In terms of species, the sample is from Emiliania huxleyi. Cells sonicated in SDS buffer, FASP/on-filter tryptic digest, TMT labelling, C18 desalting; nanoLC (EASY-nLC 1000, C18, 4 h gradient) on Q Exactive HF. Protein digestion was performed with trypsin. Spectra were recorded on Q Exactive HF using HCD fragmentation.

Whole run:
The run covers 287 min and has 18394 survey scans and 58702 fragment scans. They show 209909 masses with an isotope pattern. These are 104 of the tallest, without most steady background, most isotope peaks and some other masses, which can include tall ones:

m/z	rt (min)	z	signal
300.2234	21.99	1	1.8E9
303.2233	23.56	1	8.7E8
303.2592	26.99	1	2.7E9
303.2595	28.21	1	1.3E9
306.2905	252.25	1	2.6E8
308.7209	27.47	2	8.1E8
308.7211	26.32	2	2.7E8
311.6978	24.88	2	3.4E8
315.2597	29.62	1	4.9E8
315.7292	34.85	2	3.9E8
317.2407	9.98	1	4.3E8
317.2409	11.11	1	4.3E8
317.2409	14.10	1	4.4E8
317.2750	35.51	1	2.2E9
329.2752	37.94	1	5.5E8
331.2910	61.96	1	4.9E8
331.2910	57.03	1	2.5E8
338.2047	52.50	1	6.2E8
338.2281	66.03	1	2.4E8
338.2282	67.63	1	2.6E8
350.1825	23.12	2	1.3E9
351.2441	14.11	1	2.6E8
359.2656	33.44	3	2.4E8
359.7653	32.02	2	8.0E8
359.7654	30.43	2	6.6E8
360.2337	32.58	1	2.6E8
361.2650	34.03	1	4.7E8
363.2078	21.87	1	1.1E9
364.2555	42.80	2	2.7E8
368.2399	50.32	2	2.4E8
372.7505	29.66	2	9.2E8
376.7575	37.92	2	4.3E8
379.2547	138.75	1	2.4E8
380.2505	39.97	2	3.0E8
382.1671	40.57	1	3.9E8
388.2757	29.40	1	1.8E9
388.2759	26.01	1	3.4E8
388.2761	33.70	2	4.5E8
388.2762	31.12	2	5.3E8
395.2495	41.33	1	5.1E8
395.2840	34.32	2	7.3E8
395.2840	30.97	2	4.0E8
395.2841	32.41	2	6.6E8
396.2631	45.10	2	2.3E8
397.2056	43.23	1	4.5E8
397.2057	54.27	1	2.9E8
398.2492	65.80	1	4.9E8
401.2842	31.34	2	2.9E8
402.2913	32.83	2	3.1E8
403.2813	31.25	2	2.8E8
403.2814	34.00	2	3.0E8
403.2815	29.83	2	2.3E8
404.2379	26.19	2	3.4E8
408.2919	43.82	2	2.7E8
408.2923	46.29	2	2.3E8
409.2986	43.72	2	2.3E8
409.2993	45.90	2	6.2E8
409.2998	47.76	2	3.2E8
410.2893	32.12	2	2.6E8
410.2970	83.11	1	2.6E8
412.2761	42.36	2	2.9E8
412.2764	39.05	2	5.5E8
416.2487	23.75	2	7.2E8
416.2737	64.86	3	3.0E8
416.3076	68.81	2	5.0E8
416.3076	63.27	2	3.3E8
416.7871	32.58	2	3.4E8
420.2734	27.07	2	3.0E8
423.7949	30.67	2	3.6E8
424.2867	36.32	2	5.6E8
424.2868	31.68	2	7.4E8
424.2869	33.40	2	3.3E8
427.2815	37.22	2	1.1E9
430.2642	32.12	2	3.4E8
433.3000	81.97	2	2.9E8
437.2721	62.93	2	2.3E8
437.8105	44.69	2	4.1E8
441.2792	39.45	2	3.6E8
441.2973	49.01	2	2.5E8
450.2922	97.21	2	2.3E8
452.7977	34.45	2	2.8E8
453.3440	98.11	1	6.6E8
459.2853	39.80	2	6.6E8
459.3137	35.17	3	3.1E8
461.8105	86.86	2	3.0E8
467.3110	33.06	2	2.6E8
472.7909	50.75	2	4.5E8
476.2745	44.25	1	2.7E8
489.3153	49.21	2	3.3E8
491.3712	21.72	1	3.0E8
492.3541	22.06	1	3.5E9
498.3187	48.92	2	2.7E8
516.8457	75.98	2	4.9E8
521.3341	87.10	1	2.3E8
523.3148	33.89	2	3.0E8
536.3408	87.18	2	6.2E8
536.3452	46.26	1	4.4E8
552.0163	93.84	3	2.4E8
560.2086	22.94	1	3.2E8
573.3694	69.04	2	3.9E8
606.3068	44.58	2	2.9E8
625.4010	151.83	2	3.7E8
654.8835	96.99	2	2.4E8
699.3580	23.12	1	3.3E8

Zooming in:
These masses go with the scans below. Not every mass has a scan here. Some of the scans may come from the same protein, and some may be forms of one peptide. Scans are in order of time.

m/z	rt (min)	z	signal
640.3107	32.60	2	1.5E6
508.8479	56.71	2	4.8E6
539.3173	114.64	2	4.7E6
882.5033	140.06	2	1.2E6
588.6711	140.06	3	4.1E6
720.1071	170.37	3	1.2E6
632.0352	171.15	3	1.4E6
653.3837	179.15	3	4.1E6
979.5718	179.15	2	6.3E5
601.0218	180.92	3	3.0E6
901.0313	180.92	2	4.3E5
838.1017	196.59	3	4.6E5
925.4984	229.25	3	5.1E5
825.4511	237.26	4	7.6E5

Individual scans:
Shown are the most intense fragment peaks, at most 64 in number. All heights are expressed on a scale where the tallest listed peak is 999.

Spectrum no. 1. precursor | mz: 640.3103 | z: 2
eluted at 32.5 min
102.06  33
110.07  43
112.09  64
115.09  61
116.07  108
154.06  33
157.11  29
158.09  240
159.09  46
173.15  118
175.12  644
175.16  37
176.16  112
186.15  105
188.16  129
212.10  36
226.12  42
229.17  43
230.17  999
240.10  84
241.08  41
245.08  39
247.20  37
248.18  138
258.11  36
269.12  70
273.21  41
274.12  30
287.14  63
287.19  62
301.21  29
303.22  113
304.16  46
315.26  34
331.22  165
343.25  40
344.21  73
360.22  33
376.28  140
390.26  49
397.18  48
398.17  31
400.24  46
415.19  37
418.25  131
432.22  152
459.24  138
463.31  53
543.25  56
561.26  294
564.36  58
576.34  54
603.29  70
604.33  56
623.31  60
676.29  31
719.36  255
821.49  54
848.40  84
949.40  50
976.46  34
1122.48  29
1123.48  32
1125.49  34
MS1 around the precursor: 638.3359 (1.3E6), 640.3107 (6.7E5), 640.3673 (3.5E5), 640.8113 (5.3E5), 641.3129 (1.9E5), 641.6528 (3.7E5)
Leading candidate: (tmt)-TSWDEQER
ID confidence: 99%
Protein: serine--tRNA ligase (EMIHUDRAFT_421500, R1CM81)
Marked peaks: 102.06 immonium E; 112.09 immonium R-NH3; 157.11 y1-H2O; 158.09 y1-NH3; 159.09 immonium W; 175.12 y1; 230.17 tag ion; 240.10 internal EQ-H2O; 245.08 internal DE; 258.11 internal EQ; 274.12 internal SW; 287.14 y2-NH3; 303.22 a1; 304.16 y2; 331.22 b1; 390.26 a2; 400.24 b2-H2O; 415.19 y3-NH3; 418.25 b2; 432.22 y3; 543.25 y4-H2O; 561.26 y4; 576.34 a3; 604.33 b3; 676.29 y5; 719.36 b4; 848.40 b5; 949.40 y7; 976.46 b6

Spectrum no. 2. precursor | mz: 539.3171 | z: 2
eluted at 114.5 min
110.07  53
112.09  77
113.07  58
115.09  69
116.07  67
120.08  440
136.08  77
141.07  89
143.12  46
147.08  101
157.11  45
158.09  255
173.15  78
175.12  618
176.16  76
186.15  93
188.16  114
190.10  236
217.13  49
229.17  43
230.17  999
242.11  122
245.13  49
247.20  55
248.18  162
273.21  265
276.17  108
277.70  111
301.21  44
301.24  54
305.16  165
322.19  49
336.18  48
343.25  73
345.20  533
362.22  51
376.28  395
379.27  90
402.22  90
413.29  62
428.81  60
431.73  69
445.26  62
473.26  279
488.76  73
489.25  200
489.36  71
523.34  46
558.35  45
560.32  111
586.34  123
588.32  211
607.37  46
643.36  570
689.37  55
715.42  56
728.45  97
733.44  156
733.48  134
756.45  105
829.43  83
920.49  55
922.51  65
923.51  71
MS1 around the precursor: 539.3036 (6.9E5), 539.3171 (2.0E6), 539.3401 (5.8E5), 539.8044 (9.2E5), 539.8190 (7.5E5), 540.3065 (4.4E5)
Leading candidate: (tmt)-DQLGIFR
ID confidence: 99%
Protein: serine--tRNA ligase (EMIHUDRAFT_421500, R1CM81)
Marked peaks: 112.09 immonium R-NH3; 120.08 immonium F; 157.11 y1-H2O; 158.09 y1-NH3; 175.12 y1; 230.17 tag ion; 305.16 y2-NH3; 322.19 y2; 345.20 b1; 445.26 a2; 473.26 b2; 558.35 a3; 586.34 b3; 643.36 b4; 728.45 a5; 733.44 y6; 756.45 b5

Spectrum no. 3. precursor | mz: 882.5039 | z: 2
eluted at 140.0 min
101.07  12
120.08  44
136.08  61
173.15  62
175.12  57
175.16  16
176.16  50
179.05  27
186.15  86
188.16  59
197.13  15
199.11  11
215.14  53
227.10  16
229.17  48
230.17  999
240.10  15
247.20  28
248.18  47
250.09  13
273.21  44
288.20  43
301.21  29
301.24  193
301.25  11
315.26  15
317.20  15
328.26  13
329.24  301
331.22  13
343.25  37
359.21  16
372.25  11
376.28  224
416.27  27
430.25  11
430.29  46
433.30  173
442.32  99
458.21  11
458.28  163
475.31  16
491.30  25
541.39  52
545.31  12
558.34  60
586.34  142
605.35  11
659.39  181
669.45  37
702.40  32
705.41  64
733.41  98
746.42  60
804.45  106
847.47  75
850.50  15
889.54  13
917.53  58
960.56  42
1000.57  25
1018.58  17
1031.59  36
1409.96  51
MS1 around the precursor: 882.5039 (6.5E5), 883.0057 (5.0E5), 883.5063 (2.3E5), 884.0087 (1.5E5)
Leading candidate: (tmt)-VEQFAITSPEGK(tmt)
ID confidence: 99%
Protein: serine--tRNA ligase (EMIHUDRAFT_421500, R1CM81)
Marked peaks: 101.07 immonium Q; 120.08 immonium F; 197.13 internal IT-H2O; 199.11 internal PE-CO; 215.14 internal IT; 227.10 internal PE; 230.17 tag ion; 301.24 a1; 329.24 b1; 376.28 y1; 416.27 y2-NH3; 430.29 a2; 433.30 y2; 458.28 b2; 545.31 y3-NH3; 558.34 a3; 586.34 b3; 659.39 y4; 705.41 a4; 733.41 b4; 746.42 y5; 804.45 b5; 847.47 y6; 889.54 a6; 917.53 b6; 960.56 y7; 1000.57 b7-H2O; 1018.58 b7; 1031.59 y8

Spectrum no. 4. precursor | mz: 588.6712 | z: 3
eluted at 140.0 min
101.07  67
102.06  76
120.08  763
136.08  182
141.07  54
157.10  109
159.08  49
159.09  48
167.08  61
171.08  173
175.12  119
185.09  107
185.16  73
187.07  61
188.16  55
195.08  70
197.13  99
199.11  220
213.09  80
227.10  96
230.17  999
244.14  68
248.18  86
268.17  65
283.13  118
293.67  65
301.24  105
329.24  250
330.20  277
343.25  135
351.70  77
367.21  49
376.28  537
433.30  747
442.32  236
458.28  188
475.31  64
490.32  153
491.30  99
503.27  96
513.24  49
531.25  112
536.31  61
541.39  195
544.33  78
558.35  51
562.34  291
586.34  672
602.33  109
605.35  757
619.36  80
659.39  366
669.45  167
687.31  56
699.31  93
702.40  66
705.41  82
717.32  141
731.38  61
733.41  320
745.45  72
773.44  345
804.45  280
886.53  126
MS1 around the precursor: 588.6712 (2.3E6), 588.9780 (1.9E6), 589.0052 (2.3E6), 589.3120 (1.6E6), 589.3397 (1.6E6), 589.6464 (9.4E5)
Same neutral mass as scan 3, at another charge and at about the same time. The peaks in common include scan 3's b1, b2, b3, b4, b5, y1, y2 and y4.
Leading candidate: (tmt)-VEQFAITSPEGK(tmt)
ID confidence: 99%
Protein: serine--tRNA ligase (EMIHUDRAFT_421500, R1CM81)
Marked peaks: 101.07 immonium Q; 102.06 immonium E; 120.08 immonium F; 157.10 internal SP-CO; 159.08 internal EG-CO; 167.08 internal SP-H2O; 185.09 internal SP; 187.07 internal EG; 199.11 internal PE-CO; 227.10 internal PE; 230.17 tag ion; 301.24 a1; 329.24 b1; 330.20 y4^2; 376.28 y1; 433.30 y2; 458.28 b2; 544.33 y3-H2O; 558.35 a3; 562.34 y3; 586.34 b3; 659.39 y4; 705.41 a4; 733.41 b4; 804.45 b5

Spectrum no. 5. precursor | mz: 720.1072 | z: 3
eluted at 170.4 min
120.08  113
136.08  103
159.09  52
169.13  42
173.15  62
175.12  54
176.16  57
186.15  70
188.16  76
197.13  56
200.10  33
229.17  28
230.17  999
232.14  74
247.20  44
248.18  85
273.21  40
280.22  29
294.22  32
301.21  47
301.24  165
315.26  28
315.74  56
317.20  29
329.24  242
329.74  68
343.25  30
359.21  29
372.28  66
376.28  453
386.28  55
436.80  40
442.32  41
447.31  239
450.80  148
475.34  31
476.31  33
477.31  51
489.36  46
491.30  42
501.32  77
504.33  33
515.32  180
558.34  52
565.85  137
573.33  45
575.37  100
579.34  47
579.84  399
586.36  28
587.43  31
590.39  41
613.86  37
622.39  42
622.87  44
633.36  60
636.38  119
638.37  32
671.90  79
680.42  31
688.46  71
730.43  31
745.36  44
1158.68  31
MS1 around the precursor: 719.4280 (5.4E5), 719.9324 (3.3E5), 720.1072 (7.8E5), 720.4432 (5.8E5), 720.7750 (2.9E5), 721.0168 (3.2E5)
Leading candidate: (tmt)-K(tmt)AIEEEIAQLQAK(tmt)
ID confidence: 99%
Protein: serine--tRNA ligase (EMIHUDRAFT_421500, R1CM81)
Marked peaks: 230.17 tag ion; 294.22 b1^2; 329.74 b2^2; 376.28 y1; 386.28 b3^2; 447.31 y2; 450.80 b4^2; 515.32 b5^2; 558.34 y3-NH3; 575.37 y3; 579.84 b6^2; 587.43 b1; 636.38 b7^2; 671.90 b8^2; 688.46 y4; 1158.68 b6

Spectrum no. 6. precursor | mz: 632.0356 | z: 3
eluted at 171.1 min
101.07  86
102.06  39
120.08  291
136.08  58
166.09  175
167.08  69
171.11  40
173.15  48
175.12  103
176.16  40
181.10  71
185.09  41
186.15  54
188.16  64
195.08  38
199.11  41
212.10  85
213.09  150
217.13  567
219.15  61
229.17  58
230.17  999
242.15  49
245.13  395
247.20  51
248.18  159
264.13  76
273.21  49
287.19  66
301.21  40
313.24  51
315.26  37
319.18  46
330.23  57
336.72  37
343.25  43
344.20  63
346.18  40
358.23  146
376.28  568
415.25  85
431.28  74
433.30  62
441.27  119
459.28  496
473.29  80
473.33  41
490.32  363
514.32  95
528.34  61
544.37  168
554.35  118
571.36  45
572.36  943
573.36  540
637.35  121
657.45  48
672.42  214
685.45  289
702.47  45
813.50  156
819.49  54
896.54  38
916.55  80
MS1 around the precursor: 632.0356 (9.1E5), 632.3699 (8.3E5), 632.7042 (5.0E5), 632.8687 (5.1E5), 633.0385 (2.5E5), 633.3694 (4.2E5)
Leading candidate: (tmt)-GATLLQTPFVM(ox)NK(tmt)
ID confidence: 99%
Protein: serine--tRNA ligase (EMIHUDRAFT_421500, R1CM81)
Marked peaks: 101.07 immonium Q; 120.08 immonium F; 171.11 internal TP-CO; 181.10 internal TP-H2O; 199.11 internal TP; 217.13 internal PF-CO; 230.17 tag ion; 242.15 internal LQ; 245.13 internal PF; 287.19 b1; 319.18 y3^2; 330.23 a2; 344.20 internal PFV; 346.18 internal TPF; 358.23 b2; 376.28 y1; 431.28 a3; 441.27 b3-H2O; 459.28 b3; 473.29 y2-NH3; 490.32 y2; 544.37 a4; 554.35 b4-H2O; 572.36 b4; 573.36 y3-CH4SO; 637.35 y3; 657.45 a5; 672.42 y4-CH4SO; 685.45 b5; 813.50 b6; 819.49 y5-CH4SO; 896.54 b7-H2O; 916.55 y6-CH4SO

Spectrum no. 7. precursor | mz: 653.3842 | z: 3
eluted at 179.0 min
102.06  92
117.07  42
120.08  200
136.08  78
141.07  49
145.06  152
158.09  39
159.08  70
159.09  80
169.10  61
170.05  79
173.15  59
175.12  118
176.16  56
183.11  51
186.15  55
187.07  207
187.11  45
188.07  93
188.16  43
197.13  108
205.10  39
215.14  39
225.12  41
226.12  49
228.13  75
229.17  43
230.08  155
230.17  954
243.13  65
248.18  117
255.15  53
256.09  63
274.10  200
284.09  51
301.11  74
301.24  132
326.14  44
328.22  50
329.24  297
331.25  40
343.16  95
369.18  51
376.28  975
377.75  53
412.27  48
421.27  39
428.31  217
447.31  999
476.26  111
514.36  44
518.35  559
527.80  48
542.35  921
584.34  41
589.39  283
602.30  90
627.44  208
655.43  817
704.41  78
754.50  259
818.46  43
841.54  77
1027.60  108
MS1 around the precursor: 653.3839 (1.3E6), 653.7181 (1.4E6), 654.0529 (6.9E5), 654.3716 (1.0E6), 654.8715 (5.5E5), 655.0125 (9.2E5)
Leading candidate: (tmt)-VVNIVSGELNDAAAK(tmt)
ID confidence: 99%
Protein: serine--tRNA ligase (EMIHUDRAFT_421500, R1CM81)
Marked peaks: 102.06 immonium E; 117.07 internal SG-CO; 145.06 internal SG; 159.08 internal GE-CO; 169.10 internal VS-H2O; 187.07 internal GE; 187.11 internal VS; 215.14 internal EL-CO; 225.12 internal EL-H2O; 228.13 internal NI; 230.08 internal ND; 230.17 tag ion; 243.13 internal EL; 256.09 internal SGE-H2O; 274.10 internal SGE; 301.11 internal NDA; 301.24 a1; 329.24 b1; 343.16 internal LND; 376.28 y1; 428.31 b2; 447.31 y2; 514.36 a3; 518.35 y3; 542.35 b3; 589.39 y4; 627.44 a4; 655.43 b4; 704.41 y5; 754.50 b5; 818.46 y6; 841.54 b6; 1027.60 b8

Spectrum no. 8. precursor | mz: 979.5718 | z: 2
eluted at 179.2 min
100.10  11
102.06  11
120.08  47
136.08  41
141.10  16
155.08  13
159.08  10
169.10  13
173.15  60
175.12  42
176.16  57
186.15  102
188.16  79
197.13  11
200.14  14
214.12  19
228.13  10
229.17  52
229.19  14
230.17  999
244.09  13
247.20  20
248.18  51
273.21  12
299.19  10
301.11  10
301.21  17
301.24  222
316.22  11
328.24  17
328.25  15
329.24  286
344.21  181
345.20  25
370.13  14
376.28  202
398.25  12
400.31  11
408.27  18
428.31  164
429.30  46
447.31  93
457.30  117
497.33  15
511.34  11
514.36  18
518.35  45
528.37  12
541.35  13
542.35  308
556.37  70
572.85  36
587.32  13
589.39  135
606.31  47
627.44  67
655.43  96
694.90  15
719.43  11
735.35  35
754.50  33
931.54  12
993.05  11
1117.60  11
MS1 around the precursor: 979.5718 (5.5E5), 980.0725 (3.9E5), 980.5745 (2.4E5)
The same neutral mass as scan 7, in a different charge state and at about the same time. Recurring here: that scan's b2, b3, b4, b5, y1, y2, y3 and y4.
Leading candidate: (tmt)-VVNIVSGELNDAAAK(tmt)
ID confidence: 99%
Protein: serine--tRNA ligase (EMIHUDRAFT_421500, R1CM81)
Marked peaks: 102.06 immonium E; 214.12 internal AAA; 230.17 tag ion; 301.11 internal NDA; 301.24 a1; 329.24 b1; 376.28 y1; 400.31 a2; 428.31 b2; 429.30 y2-H2O; 447.31 y2; 514.36 a3; 518.35 y3; 542.35 b3; 589.39 y4; 627.44 a4; 655.43 b4; 754.50 b5; 931.54 y7; 1117.60 y9

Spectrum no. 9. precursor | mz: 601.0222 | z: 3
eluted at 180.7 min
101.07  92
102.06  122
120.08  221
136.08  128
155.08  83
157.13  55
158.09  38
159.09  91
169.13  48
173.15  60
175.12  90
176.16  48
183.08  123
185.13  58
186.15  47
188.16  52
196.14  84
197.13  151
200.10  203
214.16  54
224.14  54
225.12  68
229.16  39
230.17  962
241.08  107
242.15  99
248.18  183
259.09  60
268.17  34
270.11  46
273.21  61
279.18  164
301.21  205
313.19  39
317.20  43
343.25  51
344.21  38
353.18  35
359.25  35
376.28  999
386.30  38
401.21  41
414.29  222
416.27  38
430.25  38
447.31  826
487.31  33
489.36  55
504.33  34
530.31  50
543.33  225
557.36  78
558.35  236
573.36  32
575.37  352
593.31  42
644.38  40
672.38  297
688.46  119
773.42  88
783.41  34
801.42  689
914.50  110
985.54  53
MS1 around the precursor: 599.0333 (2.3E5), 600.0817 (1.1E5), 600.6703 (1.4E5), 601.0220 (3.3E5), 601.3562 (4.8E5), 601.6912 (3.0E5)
Compared with scan 5, the neutral mass is about 357.26 Da lighter. The peaks in common include that scan's y1, y2, y3 and y4. Shifted by that mass: scan 5's b6 to 801.42 (b5 here).
Leading candidate: (tmt)-AIEEEIAQLQAK(tmt)
ID confidence: 99%
Protein: serine--tRNA ligase (EMIHUDRAFT_421500, R1CM81)
Marked peaks: 101.07 immonium Q; 102.06 immonium E; 157.13 internal IA-CO; 185.13 internal IA; 200.10 internal AQ; 214.16 internal QL-CO; 230.17 tag ion; 241.08 internal EE-H2O; 242.15 internal QL; 259.09 internal EE; 273.21 a1; 301.21 b1; 313.19 internal IAQ; 359.25 y1-NH3; 376.28 y1; 386.30 a2; 414.29 b2; 447.31 y2; 543.33 b3; 557.36 y3-H2O; 558.35 y3-NH3; 575.37 y3; 644.38 a4; 672.38 b4; 688.46 y4; 773.42 a5; 783.41 b5-H2O; 801.42 b5; 914.50 b6; 985.54 b7

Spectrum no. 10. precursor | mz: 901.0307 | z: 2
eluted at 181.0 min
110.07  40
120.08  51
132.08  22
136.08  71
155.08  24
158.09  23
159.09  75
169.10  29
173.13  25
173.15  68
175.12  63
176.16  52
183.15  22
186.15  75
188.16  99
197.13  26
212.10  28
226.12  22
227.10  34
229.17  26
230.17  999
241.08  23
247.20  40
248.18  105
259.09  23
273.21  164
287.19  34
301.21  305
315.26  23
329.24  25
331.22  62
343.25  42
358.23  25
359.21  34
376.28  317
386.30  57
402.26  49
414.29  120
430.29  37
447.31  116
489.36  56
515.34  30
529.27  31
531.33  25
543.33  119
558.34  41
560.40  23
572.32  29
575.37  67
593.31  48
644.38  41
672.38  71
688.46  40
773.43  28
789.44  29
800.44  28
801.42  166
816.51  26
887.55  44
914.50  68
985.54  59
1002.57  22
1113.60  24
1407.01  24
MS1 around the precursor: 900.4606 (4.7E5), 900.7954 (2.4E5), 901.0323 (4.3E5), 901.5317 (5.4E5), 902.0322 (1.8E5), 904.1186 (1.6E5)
The same neutral mass as scan 9, at another charge and at about the same time. Recurring here: scan 9's b4, b5, b6, b7, y1, y2, y3 and y4.
Leading candidate: (tmt)-AIEEEIAQLQAK(tmt)
ID confidence: 99%
Protein: serine--tRNA ligase (EMIHUDRAFT_421500, R1CM81)
Marked peaks: 230.17 tag ion; 241.08 internal EE-H2O; 259.09 internal EE; 273.21 a1; 301.21 b1; 376.28 y1; 386.30 a2; 414.29 b2; 430.29 y2-NH3; 447.31 y2; 515.34 a3; 543.33 b3; 558.34 y3-NH3; 575.37 y3; 644.38 a4; 672.38 b4; 688.46 y4; 773.43 a5; 801.42 b5; 816.51 y5; 887.55 y6; 914.50 b6; 985.54 b7; 1113.60 b8

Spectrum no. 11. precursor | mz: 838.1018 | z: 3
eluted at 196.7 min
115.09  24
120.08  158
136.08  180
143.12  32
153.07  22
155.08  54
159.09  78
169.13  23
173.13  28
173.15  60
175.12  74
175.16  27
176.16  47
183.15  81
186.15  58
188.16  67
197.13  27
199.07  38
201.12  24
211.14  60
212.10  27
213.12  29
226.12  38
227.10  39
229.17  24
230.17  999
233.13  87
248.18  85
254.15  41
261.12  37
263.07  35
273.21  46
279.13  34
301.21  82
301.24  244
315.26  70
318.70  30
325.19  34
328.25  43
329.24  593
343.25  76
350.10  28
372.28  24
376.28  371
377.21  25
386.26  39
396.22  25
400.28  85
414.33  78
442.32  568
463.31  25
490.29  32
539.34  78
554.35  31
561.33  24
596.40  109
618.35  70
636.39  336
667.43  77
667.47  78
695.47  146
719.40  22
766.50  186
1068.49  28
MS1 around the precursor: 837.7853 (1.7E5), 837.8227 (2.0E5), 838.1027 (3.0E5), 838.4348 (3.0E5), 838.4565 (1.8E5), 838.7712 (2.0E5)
Leading candidate: (tmt)-M(ox)IQTSM(ox)DFYQSLGIPYK(tmt)
ID confidence: 99%
Protein: serine--tRNA ligase (EMIHUDRAFT_421500, R1CM81)
Marked peaks: 120.08 immonium F; 136.08 immonium Y; 230.17 tag ion; 318.70 y3^2; 350.10 internal SM(ox)D; 376.28 y1; 377.21 b1; 490.29 b2; 539.34 y2; 554.35 b3-CH4SO; 618.35 b3; 636.39 y3; 719.40 b4; 1068.49 b7

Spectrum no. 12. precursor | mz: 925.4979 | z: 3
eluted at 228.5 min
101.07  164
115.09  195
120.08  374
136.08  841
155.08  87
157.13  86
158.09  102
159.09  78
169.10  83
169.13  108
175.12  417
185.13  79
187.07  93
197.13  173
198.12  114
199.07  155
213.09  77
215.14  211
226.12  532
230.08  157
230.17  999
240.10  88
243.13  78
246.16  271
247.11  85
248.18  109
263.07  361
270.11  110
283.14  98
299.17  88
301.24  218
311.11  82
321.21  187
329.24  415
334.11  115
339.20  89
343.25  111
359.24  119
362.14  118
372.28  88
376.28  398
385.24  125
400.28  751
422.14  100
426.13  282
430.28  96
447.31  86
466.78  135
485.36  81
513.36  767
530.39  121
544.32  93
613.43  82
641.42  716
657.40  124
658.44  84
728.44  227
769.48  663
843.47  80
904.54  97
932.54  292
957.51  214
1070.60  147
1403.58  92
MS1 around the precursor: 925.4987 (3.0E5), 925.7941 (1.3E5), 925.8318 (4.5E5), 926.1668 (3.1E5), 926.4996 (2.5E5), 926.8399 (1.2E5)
Leading candidate: (tmt)-VALQQYM(ox)DAITPQLNDALNALAR
ID confidence: 99%
Protein: serine--tRNA ligase (EMIHUDRAFT_421500, R1CM81)
Marked peaks: 101.07 immonium Q; 136.08 immonium Y; 157.13 internal AL-CO; 158.09 y1-NH3; 175.12 y1; 185.13 internal AL; 187.07 internal DA; 197.13 internal IT-H2O; 198.12 internal PQ-CO; 215.14 internal IT; 226.12 internal PQ; 230.17 tag ion; 246.16 y2; 263.07 internal M(ox)D; 299.17 internal ALN; 301.24 a1; 311.11 internal YM(ox); 329.24 b1; 334.11 internal M(ox)DA; 339.20 internal PQL; 359.24 y3; 372.28 a2; 400.28 b2; 426.13 internal YM(ox)D; 430.28 y4; 485.36 a3; 513.36 b3; 544.32 y5; 613.43 a4; 641.42 b4; 657.40 y6; 728.44 y7; 769.48 b5; 843.47 y8; 904.54 a6; 932.54 b6; 957.51 y9; 1070.60 y10

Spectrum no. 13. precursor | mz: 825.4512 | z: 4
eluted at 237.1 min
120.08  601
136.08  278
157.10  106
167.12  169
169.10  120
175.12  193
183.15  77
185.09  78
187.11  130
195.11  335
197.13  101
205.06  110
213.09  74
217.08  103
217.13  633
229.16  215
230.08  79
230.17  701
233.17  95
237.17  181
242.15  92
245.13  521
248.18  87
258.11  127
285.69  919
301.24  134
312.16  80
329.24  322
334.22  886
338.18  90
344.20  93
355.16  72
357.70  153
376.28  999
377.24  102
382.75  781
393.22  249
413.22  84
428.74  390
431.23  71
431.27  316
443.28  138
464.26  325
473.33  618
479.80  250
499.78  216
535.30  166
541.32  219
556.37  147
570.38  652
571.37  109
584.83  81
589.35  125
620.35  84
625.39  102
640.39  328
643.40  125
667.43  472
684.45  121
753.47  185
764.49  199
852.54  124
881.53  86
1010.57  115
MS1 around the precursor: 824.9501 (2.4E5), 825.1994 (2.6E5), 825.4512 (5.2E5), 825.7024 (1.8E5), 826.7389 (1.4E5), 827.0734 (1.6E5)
Leading candidate: (tmt)-VPDVLQEYM(ox)GGVDFIPFVSPPPPPPK(tmt) with an M+2 precursor
ID confidence: 95%
Protein: serine--tRNA ligase (EMIHUDRAFT_421500, R1CM81)
Marked peaks: 120.08 immonium F; 136.08 immonium Y; 157.10 internal GV; 167.12 internal PP-CO; 169.10 internal VS-H2O; 185.09 internal SP; 187.11 internal VS; 195.11 internal PP; 205.06 internal M(ox)G; 213.09 internal PD; 217.13 internal PF-CO; 230.17 tag ion; 237.17 y2^2; 242.15 internal LQ; 245.13 internal PF; 258.11 internal QE; 285.69 y3^2; 301.24 a1; 312.16 internal PDV; 329.24 b1; 334.22 y4^2; 344.20 internal PFV; 376.28 y1; 382.75 y5^2; 431.23 internal PFVS; 431.27 y6^2; 473.33 y2; 479.80 y7^2; 541.32 b3; 570.38 y3; 640.39 b4; 667.43 y4; 753.47 b5; 764.49 y5; 881.53 b6; 1010.57 b7

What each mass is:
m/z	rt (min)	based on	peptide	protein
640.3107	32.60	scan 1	(tmt)-TSWDEQER	serine--tRNA ligase (R1CM81)
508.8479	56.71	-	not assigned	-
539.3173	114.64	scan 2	(tmt)-DQLGIFR	serine--tRNA ligase (R1CM81)
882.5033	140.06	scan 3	(tmt)-VEQFAITSPEGK(tmt)	serine--tRNA ligase (R1CM81)
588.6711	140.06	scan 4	(tmt)-VEQFAITSPEGK(tmt)	serine--tRNA ligase (R1CM81)
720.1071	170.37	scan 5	(tmt)-K(tmt)AIEEEIAQLQAK(tmt)	serine--tRNA ligase (R1CM81)
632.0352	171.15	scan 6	(tmt)-GATLLQTPFVM(ox)NK(tmt)	serine--tRNA ligase (R1CM81)
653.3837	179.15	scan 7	(tmt)-VVNIVSGELNDAAAK(tmt)	serine--tRNA ligase (R1CM81)
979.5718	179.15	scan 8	(tmt)-VVNIVSGELNDAAAK(tmt)	serine--tRNA ligase (R1CM81)
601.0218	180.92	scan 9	(tmt)-AIEEEIAQLQAK(tmt)	serine--tRNA ligase (R1CM81)
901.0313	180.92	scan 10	(tmt)-AIEEEIAQLQAK(tmt)	serine--tRNA ligase (R1CM81)
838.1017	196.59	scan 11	(tmt)-M(ox)IQTSM(ox)DFYQSLGIPYK(tmt)	serine--tRNA ligase (R1CM81)
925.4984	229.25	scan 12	(tmt)-VALQQYM(ox)DAITPQLNDALNALAR	serine--tRNA ligase (R1CM81)
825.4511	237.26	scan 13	(tmt)-VPDVLQEYM(ox)GGVDFIPFVSPPPPPPK(tmt) with an M+2 precursor	serine--tRNA ligase (R1CM81)

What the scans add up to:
- Scans 1, 2, 3, 4, 5, 6, 7, 8, 9, 10, 11, 12 and 13: 10 peptides of serine--tRNA ligase (EMIHUDRAFT_421500, R1CM81). These scans cover residues 82-94, 193-205, 263-269, 276-327, 404-429 and 462-484 of its 544 residues.